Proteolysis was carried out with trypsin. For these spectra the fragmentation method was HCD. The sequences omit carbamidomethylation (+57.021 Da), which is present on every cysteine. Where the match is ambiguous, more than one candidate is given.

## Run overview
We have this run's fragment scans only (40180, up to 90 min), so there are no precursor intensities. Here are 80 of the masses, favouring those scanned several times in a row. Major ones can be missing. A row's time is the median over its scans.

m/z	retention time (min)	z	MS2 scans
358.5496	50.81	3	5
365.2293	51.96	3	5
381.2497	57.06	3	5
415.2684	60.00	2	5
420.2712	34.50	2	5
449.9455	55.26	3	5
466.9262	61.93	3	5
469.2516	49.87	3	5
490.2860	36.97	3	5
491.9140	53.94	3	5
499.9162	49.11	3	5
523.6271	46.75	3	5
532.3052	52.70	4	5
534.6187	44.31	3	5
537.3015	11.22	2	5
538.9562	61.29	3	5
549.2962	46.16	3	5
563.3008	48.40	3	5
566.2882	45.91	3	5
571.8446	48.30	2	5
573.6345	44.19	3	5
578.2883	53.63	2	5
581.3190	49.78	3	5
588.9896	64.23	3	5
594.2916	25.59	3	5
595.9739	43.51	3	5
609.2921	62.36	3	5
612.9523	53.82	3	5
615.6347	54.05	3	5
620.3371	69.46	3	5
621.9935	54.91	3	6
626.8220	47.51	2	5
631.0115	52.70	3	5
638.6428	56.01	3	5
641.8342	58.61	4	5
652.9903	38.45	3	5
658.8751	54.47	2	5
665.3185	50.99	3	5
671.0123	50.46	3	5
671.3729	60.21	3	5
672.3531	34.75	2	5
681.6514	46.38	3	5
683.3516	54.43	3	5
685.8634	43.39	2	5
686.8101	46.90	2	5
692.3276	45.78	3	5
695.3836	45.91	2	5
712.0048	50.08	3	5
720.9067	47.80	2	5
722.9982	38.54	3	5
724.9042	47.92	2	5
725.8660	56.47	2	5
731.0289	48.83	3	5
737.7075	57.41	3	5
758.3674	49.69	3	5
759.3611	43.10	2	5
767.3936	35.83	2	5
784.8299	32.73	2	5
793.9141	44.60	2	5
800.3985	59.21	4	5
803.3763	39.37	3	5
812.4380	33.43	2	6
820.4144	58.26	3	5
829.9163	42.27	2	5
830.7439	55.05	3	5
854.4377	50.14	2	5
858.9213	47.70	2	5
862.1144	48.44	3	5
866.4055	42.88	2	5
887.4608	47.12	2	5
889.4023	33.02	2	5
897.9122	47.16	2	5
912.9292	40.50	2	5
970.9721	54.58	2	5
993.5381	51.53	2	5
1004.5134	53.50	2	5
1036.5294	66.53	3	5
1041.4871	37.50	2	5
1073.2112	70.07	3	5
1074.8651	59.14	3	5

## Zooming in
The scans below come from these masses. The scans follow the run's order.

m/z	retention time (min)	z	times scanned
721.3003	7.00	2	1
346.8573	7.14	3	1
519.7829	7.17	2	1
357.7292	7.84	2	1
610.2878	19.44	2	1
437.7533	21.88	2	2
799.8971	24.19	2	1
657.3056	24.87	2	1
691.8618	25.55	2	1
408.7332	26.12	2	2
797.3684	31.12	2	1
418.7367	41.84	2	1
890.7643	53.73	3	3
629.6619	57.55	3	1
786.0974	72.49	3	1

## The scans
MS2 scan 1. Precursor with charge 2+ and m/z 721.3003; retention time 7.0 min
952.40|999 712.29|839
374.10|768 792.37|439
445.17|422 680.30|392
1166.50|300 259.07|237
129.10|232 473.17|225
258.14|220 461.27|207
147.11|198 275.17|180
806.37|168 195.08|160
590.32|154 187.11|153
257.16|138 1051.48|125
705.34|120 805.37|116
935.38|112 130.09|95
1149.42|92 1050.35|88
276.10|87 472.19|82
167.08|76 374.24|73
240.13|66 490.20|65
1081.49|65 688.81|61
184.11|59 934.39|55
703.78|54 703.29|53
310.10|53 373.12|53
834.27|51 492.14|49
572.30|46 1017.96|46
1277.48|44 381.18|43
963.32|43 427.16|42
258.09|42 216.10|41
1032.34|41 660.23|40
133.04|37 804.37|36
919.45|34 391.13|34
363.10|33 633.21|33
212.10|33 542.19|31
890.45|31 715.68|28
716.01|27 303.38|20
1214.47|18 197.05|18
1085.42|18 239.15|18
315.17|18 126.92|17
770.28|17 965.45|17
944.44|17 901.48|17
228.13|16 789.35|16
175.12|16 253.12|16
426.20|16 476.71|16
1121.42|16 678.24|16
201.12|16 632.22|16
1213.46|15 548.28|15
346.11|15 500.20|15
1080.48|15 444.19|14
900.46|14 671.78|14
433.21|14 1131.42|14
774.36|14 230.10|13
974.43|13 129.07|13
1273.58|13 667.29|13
Best candidate: QM(ox)DVCSDESVQK (0.99)
Interpreted peaks: y1-H2O at 129.10; y1-NH3 at 130.09; immonium C(cam) at 133.04; y1 at 147.11; internal SV at 187.11; b2-CH4SO at 212.10; internal VQ at 228.13; y2-H2O at 257.16; b2-H2O at 258.09; y2-NH3 at 258.14; b2-NH3 at 259.07; y2 at 275.17; b2 at 276.10; internal SVQ at 315.17; internal CSD at 363.10; b3-H2O at 373.12; b3-NH3 at 374.10; y3 at 374.24; b3 at 391.13; b4-CH4SO at 426.20; y4 at 461.27; b4-H2O at 472.19; b4-NH3 at 473.17; y8++ at 476.71; b4 at 490.20; internal CSDE at 492.14; y5-H2O at 572.30; y5 at 590.32; b5-H2O at 632.22; b5-NH3 at 633.21; y6 at 705.34; parent-H2O++ at 712.29; y7-H2O at 774.36; y7 at 792.37; b7-H2O at 834.27; y8-H2O at 934.39; y8-NH3 at 935.38; y8 at 952.40; b8-H2O at 963.32; b9-H2O at 1050.35; y9 at 1051.48; b10-H2O at 1149.42; y10 at 1166.50; b11-H2O at 1277.48

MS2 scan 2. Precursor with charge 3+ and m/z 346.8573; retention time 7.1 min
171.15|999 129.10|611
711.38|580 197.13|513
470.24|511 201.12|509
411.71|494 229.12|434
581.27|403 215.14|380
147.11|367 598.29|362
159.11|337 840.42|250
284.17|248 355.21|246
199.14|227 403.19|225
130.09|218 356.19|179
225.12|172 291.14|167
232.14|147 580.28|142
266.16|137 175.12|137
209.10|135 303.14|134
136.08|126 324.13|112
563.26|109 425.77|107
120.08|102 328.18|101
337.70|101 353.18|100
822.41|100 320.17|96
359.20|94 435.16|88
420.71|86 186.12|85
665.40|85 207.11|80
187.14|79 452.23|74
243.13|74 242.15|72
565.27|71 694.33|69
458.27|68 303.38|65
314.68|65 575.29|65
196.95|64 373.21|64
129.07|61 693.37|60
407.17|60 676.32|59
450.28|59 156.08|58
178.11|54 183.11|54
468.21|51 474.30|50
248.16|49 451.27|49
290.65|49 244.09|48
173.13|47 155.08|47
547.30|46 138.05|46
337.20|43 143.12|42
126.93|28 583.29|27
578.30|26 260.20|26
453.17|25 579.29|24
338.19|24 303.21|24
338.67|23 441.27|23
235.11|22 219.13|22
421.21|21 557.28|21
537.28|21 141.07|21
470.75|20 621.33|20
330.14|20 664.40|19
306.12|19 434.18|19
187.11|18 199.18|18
Best candidate: VVELQDAHK (0.99)
Interpreted peaks: y1-H2O at 129.10; y1-NH3 at 130.09; y1 at 147.11; a2 at 171.15; y3++ at 178.11; b2 at 199.14; internal VE-CO at 201.12; internal AH at 209.10; internal EL-CO at 215.14; internal EL-H2O at 225.12; internal VE at 229.12; internal LQ at 242.15; internal EL at 243.13; internal QD at 244.09; y2-H2O at 266.16; y2 at 284.17; y5-H2O++ at 290.65; y5-NH3++ at 291.14; internal DAH at 324.13; b3 at 328.18; y3-H2O at 337.20; y3 at 355.21; y6++ at 356.19; y7-H2O++ at 411.71; y7++ at 420.71; b4 at 441.27; y4-H2O at 452.23; y4 at 470.24; y5-H2O at 580.28; y5-NH3 at 581.27; y5 at 598.29; y6-H2O at 693.37; y6 at 711.38; y7-H2O at 822.41; y7 at 840.42

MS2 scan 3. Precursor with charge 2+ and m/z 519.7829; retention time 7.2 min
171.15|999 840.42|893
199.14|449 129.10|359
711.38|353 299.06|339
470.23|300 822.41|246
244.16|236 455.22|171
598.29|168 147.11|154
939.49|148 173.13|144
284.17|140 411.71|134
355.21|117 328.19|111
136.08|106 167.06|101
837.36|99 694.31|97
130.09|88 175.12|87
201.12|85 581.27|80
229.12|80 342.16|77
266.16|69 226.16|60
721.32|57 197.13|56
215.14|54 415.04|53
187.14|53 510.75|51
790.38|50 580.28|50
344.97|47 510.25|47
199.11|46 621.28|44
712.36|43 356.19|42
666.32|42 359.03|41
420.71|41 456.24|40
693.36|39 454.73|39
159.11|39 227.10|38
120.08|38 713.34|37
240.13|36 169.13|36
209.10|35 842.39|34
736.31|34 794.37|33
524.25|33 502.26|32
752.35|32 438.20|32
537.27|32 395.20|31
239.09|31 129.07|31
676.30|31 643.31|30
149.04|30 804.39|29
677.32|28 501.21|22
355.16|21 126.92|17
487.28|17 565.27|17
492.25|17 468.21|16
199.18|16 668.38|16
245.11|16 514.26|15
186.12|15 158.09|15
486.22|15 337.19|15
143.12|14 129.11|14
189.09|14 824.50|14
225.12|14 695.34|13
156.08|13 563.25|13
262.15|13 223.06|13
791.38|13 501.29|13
The same neutral mass as scan 2, in a different charge state and at about the same time. The peaks in common include that scan's y2, y3, y4, y5, y6, y6++, y7 and y7++.
Best candidate: VVELQDAHK (0.99)
Interpreted peaks: y1-H2O at 129.10; y1-NH3 at 130.09; y1 at 147.11; a2 at 171.15; b2 at 199.14; internal VE-CO at 201.12; internal AH at 209.10; internal VE at 229.12; y2-H2O at 266.16; y2 at 284.17; b3 at 328.19; y3 at 355.21; y6++ at 356.19; y7-H2O++ at 411.71; y7++ at 420.71; y4 at 470.23; internal ELQD at 486.22; y5-H2O at 580.28; y5-NH3 at 581.27; y5 at 598.29; y6 at 711.38; y7-H2O at 822.41; y7 at 840.42; y8 at 939.49

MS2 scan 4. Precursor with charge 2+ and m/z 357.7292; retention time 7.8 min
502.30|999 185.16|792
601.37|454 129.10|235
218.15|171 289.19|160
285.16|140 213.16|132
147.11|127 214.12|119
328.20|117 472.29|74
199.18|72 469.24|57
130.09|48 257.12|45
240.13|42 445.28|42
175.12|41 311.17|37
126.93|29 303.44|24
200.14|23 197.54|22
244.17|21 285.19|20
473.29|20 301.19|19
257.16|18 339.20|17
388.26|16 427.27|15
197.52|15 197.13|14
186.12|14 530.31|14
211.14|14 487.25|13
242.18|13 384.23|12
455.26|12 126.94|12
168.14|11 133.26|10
Best candidate: IVGGVAAK (0.98)
Interpreted peaks: y1-H2O at 129.10; y1-NH3 at 130.09; y1 at 147.11; a2 at 185.16; y2-H2O at 200.14; b2 at 213.16; internal VGG at 214.12; y2 at 218.15; a3 at 242.18; internal GGVA at 285.16; y3 at 289.19; y7++ at 301.19; y4 at 388.26; y5 at 445.28; y6 at 502.30; y7 at 601.37

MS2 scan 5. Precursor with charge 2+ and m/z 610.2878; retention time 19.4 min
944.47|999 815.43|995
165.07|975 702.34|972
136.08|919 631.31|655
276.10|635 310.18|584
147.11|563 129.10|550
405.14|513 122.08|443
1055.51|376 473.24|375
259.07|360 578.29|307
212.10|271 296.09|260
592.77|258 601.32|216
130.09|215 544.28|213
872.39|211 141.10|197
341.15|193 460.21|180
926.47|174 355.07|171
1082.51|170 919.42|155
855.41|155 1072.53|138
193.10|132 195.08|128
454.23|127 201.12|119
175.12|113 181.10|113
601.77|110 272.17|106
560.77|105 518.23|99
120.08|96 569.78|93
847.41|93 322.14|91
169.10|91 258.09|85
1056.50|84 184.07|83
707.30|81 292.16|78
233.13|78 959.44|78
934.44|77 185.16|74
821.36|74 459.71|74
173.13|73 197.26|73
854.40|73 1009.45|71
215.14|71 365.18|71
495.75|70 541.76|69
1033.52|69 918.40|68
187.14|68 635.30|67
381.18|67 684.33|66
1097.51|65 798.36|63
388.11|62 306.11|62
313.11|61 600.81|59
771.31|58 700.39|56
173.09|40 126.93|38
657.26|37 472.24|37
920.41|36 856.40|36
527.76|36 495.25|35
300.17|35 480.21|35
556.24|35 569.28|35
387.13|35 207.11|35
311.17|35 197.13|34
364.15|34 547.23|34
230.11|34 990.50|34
Best candidate: M(ox)QELASAYYK (0.99)
Interpreted peaks: y1-H2O at 129.10; y1-NH3 at 130.09; immonium Y at 136.08; y1 at 147.11; b2-CH4SO at 212.10; internal ASA at 230.11; b2-H2O at 258.09; b2-NH3 at 259.07; b2 at 276.10; y2-H2O at 292.16; y2 at 310.18; internal SAY at 322.14; b3-CH4SO at 341.15; b3-H2O at 387.13; b3 at 405.14; b4-CH4SO at 454.23; y3 at 473.24; b4 at 518.23; y9-H2O++ at 527.76; y4 at 544.28; parent-CH4SO++ at 578.29; parent-NH3++ at 601.77; y5 at 631.31; y6 at 702.34; y7 at 815.43; y8 at 944.47; y9-NH3 at 1055.51; y9 at 1072.53

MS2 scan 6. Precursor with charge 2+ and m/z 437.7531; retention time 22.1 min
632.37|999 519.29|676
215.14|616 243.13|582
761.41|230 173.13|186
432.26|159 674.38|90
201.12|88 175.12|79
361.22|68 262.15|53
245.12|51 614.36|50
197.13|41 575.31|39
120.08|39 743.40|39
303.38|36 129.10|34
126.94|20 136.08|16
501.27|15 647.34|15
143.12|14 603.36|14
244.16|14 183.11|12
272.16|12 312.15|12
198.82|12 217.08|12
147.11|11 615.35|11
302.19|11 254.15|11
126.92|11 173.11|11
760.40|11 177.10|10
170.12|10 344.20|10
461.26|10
Best candidate: LEISAVSR (0.99)
Interpreted peaks: internal IS-CO at 173.13; y1 at 175.12; internal IS-H2O at 183.11; internal IS at 201.12; a2 at 215.14; b2 at 243.13; y2-NH3 at 245.12; internal ISA-H2O at 254.15; y2 at 262.15; internal ISA at 272.16; y3-NH3 at 344.20; y3 at 361.22; y4 at 432.26; y5-H2O at 501.27; y5 at 519.29; y6-H2O at 614.36; y6 at 632.37; y7-H2O at 743.40; y7 at 761.41

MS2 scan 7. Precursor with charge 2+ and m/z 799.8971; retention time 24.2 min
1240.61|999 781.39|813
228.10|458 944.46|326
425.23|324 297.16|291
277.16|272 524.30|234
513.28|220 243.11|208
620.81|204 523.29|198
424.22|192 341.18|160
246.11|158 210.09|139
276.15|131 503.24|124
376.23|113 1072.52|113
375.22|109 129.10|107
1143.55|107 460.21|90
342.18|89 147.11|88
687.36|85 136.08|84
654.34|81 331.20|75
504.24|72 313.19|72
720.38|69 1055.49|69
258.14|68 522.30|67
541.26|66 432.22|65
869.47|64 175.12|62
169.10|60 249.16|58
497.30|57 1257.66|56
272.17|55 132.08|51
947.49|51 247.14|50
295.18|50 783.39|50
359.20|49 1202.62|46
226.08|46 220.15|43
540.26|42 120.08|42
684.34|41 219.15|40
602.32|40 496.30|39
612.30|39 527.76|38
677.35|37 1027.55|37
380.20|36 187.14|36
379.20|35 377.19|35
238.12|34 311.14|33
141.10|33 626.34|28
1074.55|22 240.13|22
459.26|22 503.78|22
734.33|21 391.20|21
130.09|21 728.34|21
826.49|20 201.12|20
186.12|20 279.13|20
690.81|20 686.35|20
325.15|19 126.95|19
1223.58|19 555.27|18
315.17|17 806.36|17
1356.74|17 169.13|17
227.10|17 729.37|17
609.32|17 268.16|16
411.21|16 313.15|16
Best candidate: GSTLPAQYPGNPGSPR (0.99)
Interpreted peaks: immonium Y at 136.08; internal PA-CO at 141.10; internal PA at 169.10; y1 at 175.12; b3-H2O at 228.10; b3 at 246.11; y2 at 272.17; internal PAQ at 297.16; a4 at 331.20; b4-H2O at 341.18; y3-NH3 at 342.18; b4 at 359.20; y8++ at 391.20; y5 at 513.28; y10-H2O++ at 527.76; y12-NH3++ at 612.30; y12++ at 620.81; y13++ at 677.35; y7 at 684.34; y8 at 781.39; y9 at 944.46; y10-NH3 at 1055.49; y10 at 1072.52; y11 at 1143.55; b13-NH3 at 1223.58; b13 at 1240.61

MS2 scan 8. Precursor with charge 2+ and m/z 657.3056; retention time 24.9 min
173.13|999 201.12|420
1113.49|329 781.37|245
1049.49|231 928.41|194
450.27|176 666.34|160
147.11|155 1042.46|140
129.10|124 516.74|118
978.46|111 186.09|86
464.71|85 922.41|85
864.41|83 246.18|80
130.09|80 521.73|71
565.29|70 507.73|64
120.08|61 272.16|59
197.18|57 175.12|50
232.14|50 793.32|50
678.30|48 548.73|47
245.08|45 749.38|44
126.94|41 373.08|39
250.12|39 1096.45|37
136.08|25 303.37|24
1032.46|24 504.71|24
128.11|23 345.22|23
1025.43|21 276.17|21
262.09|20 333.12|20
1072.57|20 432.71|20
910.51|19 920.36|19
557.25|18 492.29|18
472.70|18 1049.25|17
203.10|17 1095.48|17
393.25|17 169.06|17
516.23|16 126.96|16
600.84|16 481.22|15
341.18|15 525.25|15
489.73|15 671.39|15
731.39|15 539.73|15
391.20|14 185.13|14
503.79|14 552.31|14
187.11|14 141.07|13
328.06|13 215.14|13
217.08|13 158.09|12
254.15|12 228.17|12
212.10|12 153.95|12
Best candidate: SIANM(ox)DTDGFVK (0.99)
Interpreted peaks: immonium F at 120.08; y1-H2O at 129.10; y1-NH3 at 130.09; y1 at 147.11; internal AN-CO at 158.09; a2 at 173.13; internal IA at 185.13; internal AN at 186.09; b2 at 201.12; internal DT at 217.08; y2-H2O at 228.17; y2 at 246.18; b3-H2O at 254.15; internal NM(ox) at 262.09; b3 at 272.16; internal ANM(ox) at 333.12; y3 at 393.25; y8-CH4SO++ at 432.71; y4 at 450.27; y8++ at 464.71; y9-CH4SO++ at 489.73; y9++ at 521.73; y10-CH4SO++ at 525.25; y10-NH3++ at 548.73; y10++ at 557.25; y5 at 565.29; y6 at 666.34; y7 at 781.37; y8-CH4SO at 864.41; y8 at 928.41; y9-CH4SO at 978.46; y9-NH3 at 1025.43; y9 at 1042.46; y10-CH4SO at 1049.49; y10-H2O at 1095.48; y10-NH3 at 1096.45; y10 at 1113.49

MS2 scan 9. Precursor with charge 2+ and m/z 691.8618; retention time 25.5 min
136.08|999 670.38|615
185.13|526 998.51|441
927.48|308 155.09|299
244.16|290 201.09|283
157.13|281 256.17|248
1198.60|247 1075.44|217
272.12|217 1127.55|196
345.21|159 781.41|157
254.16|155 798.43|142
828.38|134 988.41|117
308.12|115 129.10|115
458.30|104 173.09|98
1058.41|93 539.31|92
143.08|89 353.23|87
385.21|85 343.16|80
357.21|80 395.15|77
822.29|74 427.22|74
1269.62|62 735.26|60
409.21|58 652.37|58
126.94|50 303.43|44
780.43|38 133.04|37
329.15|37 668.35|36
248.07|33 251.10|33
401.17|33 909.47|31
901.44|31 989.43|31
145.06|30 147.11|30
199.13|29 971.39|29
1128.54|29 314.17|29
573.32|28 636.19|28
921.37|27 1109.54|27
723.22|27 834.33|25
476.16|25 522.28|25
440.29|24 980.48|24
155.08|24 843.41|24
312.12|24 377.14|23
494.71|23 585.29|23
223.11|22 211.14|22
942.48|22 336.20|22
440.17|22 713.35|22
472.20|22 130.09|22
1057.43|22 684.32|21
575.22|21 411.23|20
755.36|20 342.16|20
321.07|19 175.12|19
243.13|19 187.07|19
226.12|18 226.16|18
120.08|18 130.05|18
Best candidate: LAAEAEQPDLTPK (0.99)
Interpreted peaks: y1-H2O at 129.10; y1-NH3 at 130.09; internal AA at 143.08; y1 at 147.11; a2 at 157.13; internal AE-CO at 173.09; b2 at 185.13; internal AE at 201.09; internal QP at 226.12; y2-H2O at 226.16; y2 at 244.16; b3 at 256.17; internal AAE at 272.12; internal AEQ at 329.15; internal AAEA at 343.16; y3 at 345.21; a4 at 357.21; b4 at 385.21; internal AEAE at 401.17; internal PDLT at 427.22; y4-H2O at 440.29; y4 at 458.30; b6 at 585.29; y6-H2O at 652.37; y6 at 670.38; b7 at 713.35; y7-H2O at 780.43; y7-NH3 at 781.41; y7 at 798.43; y8-H2O at 909.47; y8 at 927.48; y9 at 998.51; y10-H2O at 1109.54; y10 at 1127.55; y11 at 1198.60; y12 at 1269.62

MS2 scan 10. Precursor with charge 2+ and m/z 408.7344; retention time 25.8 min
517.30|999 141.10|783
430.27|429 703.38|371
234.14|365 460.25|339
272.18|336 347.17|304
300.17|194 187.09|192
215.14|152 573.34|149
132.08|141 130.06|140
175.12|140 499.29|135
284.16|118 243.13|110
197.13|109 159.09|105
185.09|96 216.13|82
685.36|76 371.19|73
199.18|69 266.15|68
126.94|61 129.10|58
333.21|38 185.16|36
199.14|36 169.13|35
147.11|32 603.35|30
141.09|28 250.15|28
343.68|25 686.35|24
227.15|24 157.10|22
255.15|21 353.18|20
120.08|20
Best candidate: LWSPVSK (0.50); IWSPVSK (0.50)
These differ only by I and L, which have the same mass.
Interpreted peaks (first sequence): y1-H2O at 129.10; y1 at 147.11; internal SP-CO at 157.10; immonium W at 159.09; internal PV-CO at 169.13; internal SP at 185.09; internal PV at 197.13; y2-H2O at 216.13; y2 at 234.14; y5-H2O++ at 250.15; internal SPV-H2O at 266.15; a2 at 272.18; internal SPV at 284.16; b2 at 300.17; y3 at 333.21; y6-NH3++ at 343.68; internal SPVS at 371.19; y4 at 430.27; y5-H2O at 499.29; y5 at 517.30; y6-H2O at 685.36; y6-NH3 at 686.35; y6 at 703.38

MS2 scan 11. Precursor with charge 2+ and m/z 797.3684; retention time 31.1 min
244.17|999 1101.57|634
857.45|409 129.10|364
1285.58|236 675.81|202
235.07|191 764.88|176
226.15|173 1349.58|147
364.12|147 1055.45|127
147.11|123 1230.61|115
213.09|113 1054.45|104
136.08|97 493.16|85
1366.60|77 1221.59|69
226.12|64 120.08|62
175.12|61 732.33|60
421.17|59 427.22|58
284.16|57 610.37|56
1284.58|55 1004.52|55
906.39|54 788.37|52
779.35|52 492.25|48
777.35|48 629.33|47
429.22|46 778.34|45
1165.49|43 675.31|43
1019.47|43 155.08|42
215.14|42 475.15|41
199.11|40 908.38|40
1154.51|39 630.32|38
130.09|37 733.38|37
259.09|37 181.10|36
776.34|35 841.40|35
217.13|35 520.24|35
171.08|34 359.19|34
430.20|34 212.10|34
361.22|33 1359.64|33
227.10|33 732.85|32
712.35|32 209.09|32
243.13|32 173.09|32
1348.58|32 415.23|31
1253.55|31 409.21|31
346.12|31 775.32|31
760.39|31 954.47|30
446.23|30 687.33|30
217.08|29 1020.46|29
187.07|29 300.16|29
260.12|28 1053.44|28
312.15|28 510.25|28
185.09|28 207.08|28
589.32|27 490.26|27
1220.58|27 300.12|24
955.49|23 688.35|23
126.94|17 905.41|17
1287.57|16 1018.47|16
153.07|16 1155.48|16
Best candidate: M(ox)SEEPFPGNVESVR (0.99)
Interpreted peaks: immonium F at 120.08; b2-CH4SO at 171.08; y1 at 175.12; a2 at 207.08; b2 at 235.07; b3-CH4SO at 300.12; y3 at 361.22; b3 at 364.12; b4-H2O at 475.15; y4 at 490.26; b4 at 493.16; y5 at 589.32; y7 at 760.39; y8 at 857.45; y9 at 1004.52; y10 at 1101.57; y11 at 1230.61; y12 at 1359.64

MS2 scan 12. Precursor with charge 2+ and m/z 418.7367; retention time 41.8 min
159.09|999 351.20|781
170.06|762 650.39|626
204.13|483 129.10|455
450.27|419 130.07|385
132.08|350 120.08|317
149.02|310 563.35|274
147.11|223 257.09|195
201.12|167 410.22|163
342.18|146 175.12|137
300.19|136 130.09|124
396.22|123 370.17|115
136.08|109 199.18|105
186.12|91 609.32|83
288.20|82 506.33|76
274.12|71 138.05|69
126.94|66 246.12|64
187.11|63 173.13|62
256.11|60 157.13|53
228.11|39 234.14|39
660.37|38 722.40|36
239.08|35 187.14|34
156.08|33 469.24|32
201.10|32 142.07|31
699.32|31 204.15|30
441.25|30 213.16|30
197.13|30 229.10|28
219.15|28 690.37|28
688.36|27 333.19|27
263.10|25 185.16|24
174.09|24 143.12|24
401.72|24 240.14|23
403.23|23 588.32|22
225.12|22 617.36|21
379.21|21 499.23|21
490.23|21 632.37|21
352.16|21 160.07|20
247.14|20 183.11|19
Best candidate: WSIVFGK (0.99)
Interpreted peaks: immonium F at 120.08; y1-H2O at 129.10; y1-NH3 at 130.09; y1 at 147.11; immonium W at 159.09; internal SI-CO at 173.13; internal SI-H2O at 183.11; internal IV-CO at 185.16; y2-H2O at 186.12; y2-NH3 at 187.11; internal SI at 201.12; y2 at 204.13; internal IV at 213.16; internal VF-CO at 219.15; a2 at 246.12; internal VF at 247.14; b2-H2O at 256.11; b2 at 274.12; internal SIV at 300.19; y3-H2O at 333.19; y3 at 351.20; parent-NH3++ at 410.22; y4 at 450.27; y5 at 563.35; y6 at 650.39

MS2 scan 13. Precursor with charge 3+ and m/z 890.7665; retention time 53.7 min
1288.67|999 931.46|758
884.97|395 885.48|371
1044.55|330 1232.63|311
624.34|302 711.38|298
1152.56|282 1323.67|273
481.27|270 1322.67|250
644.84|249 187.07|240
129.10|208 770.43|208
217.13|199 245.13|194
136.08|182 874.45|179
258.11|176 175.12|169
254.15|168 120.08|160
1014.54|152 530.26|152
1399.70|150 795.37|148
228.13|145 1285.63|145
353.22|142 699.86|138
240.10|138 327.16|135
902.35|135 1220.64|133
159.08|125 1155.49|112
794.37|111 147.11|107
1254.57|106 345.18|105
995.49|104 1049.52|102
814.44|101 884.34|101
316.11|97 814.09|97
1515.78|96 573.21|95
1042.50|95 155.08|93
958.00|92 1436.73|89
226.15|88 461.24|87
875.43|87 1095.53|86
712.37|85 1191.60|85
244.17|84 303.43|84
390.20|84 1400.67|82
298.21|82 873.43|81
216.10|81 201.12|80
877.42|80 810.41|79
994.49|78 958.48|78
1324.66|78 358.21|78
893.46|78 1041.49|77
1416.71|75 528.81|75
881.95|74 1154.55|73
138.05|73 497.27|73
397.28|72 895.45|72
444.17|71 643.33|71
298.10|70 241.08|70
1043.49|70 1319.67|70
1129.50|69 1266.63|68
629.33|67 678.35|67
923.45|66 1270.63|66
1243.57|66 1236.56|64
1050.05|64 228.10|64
Best candidate: GEEQEGGSQPGVVQPFLGYSPSGHVK (0.99)
Interpreted peaks: immonium F at 120.08; y1-H2O at 129.10; immonium Y at 136.08; y1 at 147.11; internal PG at 155.08; a2 at 159.08; b2 at 187.07; internal SQ at 216.10; internal PF-CO at 217.13; internal VQ at 228.13; internal EQ-H2O at 240.10; internal PF at 245.13; internal PGV at 254.15; internal EQ at 258.11; b3-H2O at 298.10; b3 at 316.11; internal PGVV at 353.22; internal PFL at 358.21; b4 at 444.17; internal PGVVQ at 481.27; b5 at 573.21; y6 at 624.34; y12++ at 644.84; y13-H2O++ at 699.86; y7 at 711.38; y8 at 874.45; b9-H2O at 884.34; y17++ at 884.97; b9 at 902.35; y9 at 931.46; y10 at 1044.55; y21++ at 1049.52; b12 at 1155.49; y11 at 1191.60; b13-H2O at 1236.56; b13 at 1254.57; y12 at 1288.67; y13-NH3 at 1399.70; y13 at 1416.71; y14 at 1515.78

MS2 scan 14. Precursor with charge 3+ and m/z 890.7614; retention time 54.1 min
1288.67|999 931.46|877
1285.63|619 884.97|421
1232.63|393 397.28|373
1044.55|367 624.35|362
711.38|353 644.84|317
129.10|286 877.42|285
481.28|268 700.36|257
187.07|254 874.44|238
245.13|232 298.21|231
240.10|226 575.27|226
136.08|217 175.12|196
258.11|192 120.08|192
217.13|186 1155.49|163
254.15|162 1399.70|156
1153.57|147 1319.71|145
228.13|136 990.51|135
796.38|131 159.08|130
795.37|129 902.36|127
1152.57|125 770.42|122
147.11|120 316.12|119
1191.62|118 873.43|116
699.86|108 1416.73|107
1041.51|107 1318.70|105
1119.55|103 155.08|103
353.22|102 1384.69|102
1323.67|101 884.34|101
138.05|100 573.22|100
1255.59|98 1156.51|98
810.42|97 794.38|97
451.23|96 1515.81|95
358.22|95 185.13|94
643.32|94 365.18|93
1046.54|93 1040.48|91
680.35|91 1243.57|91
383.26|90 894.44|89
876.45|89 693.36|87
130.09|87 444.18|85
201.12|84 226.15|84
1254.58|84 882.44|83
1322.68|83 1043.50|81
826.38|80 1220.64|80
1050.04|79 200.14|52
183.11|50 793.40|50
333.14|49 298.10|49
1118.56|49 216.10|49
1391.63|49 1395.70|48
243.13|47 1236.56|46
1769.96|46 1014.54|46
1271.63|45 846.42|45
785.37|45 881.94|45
Same precursor as scan 13 and at about the same time. Recurring here: that scan's y9, y10, y11, y12, y12++, y13, y14 and y17++.
Best candidate: GEEQEGGSQPGVVQPFLGYSPSGHVK (0.99)
Interpreted peaks: immonium F at 120.08; y1-H2O at 129.10; y1-NH3 at 130.09; immonium Y at 136.08; y1 at 147.11; internal PG at 155.08; a2 at 159.08; b2 at 187.07; internal VQ-CO at 200.14; internal SQ at 216.10; internal PF-CO at 217.13; internal VQ at 228.13; internal EQ-H2O at 240.10; internal PF at 245.13; internal PGV at 254.15; internal EQ at 258.11; b3-H2O at 298.10; b3 at 316.12; internal PGVV at 353.22; internal PFL at 358.22; b4 at 444.18; internal PGVVQ at 481.28; b5 at 573.22; y6 at 624.35; y12++ at 644.84; y7-H2O at 693.36; y13-H2O++ at 699.86; y13-NH3++ at 700.36; y7 at 711.38; y8 at 874.44; y17-NH3++ at 876.45; b9-H2O at 884.34; y17++ at 884.97; b9 at 902.36; y9 at 931.46; y10 at 1044.55; b12 at 1155.49; y11 at 1191.62; b13-H2O at 1236.56; b13 at 1254.58; y12-NH3 at 1271.63; y12 at 1288.67; y13-NH3 at 1399.70; y13 at 1416.73; y14 at 1515.81

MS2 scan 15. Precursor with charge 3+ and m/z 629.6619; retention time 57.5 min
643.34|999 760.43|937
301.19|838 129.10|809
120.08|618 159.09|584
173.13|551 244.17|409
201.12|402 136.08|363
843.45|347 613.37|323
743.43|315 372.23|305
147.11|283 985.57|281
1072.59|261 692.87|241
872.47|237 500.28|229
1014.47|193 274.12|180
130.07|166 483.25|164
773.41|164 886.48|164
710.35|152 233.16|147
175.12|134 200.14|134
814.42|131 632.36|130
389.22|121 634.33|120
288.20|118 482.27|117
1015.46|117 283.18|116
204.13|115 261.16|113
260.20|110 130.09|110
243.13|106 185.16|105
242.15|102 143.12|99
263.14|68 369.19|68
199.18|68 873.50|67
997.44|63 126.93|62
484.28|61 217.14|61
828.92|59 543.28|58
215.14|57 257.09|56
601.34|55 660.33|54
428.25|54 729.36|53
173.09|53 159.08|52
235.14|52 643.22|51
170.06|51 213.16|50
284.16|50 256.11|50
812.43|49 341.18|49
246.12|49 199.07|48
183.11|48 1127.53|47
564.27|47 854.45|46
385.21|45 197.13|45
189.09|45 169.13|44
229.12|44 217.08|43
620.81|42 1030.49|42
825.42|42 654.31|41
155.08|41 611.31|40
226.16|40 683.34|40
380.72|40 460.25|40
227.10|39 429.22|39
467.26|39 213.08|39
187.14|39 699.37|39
Best candidate: AKEVDWNNGIFLQAPGK (0.99)
Interpreted peaks: immonium F at 120.08; y1-H2O at 129.10; y1-NH3 at 130.09; y1 at 147.11; immonium W at 159.09; b2-NH3 at 183.11; b2 at 200.14; y2 at 204.13; b5-H2O++ at 263.14; y3-H2O at 283.18; y3-NH3 at 284.16; y3 at 301.19; y4 at 372.23; y7++ at 380.72; internal FLQ at 389.22; b4 at 428.25; internal FLQA at 460.25; y5-NH3 at 483.25; y5 at 500.28; b5 at 543.28; b10++ at 564.27; y6 at 613.37; b6 at 729.36; y7 at 760.43; b9-NH3 at 997.44; b9 at 1014.47; b10 at 1127.53

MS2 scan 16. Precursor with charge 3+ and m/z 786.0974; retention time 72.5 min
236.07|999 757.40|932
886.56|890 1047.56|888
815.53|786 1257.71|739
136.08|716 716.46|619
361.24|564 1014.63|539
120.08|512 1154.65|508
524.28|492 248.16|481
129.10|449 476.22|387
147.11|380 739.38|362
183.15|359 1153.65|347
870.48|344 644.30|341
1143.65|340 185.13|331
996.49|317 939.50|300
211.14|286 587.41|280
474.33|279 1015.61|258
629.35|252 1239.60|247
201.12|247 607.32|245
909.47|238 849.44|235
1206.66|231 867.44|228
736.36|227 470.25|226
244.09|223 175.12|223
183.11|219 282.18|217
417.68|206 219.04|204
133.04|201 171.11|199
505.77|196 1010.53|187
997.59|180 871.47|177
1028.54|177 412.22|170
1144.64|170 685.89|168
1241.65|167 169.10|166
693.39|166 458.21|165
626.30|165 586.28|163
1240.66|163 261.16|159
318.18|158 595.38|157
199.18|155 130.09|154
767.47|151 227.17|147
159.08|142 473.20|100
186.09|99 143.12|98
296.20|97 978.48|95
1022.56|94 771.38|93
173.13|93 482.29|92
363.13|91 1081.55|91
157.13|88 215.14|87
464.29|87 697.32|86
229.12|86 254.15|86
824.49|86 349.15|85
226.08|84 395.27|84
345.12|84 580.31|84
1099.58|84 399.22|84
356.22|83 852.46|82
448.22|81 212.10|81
Best candidate: IGGTM(ox)PAILSAANEQAVELLLTK (0.99)
Interpreted peaks: y1-H2O at 129.10; y1-NH3 at 130.09; a2 at 143.12; y1 at 147.11; internal AI-CO at 157.13; internal GT at 159.08; internal PA at 169.10; b2 at 171.11; internal LS-CO at 173.13; internal LS-H2O at 183.11; internal AI at 185.13; internal AN at 186.09; internal IL-CO at 199.18; internal LS at 201.12; internal LT at 215.14; internal NE-H2O at 226.08; internal IL at 227.17; internal VE at 229.12; internal NE at 244.09; y2 at 248.16; internal PAI at 282.18; internal ELL at 356.22; y3 at 361.24; internal GGTM(ox) at 363.13; internal PAIL at 395.27; b5-CH4SO at 412.22; a5 at 448.22; b5-H2O at 458.21; y4 at 474.33; b5 at 476.22; internal PAILS at 482.29; b7-CH4SO at 580.31; y5 at 587.41; b7-H2O at 626.30; y11++ at 629.35; b7 at 644.30; y6 at 716.46; b8-H2O at 739.38; b8 at 757.40; y7 at 815.53; b9-H2O at 852.46; b9 at 870.48; y8 at 886.56; b10-H2O at 939.50; y9-NH3 at 997.59; b11-H2O at 1010.53; y9 at 1014.63; b11 at 1028.54; b12-H2O at 1081.55; b12 at 1099.58; y10 at 1143.65; y11-NH3 at 1240.66; y11 at 1257.71

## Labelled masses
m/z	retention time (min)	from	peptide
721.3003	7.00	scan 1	QM(ox)DVCSDESVQK
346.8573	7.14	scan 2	VVELQDAHK
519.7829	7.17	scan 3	VVELQDAHK
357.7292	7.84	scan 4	IVGGVAAK
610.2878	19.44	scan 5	M(ox)QELASAYYK
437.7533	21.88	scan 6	LEISAVSR
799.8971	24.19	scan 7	GSTLPAQYPGNPGSPR
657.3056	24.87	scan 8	SIANM(ox)DTDGFVK
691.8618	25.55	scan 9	LAAEAEQPDLTPK
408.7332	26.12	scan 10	LWSPVSK (I or L uncertain)
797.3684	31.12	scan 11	M(ox)SEEPFPGNVESVR
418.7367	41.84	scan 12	WSIVFGK
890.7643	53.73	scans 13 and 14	GEEQEGGSQPGVVQPFLGYSPSGHVK
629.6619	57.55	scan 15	AKEVDWNNGIFLQAPGK
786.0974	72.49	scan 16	IGGTM(ox)PAILSAANEQAVELLLTK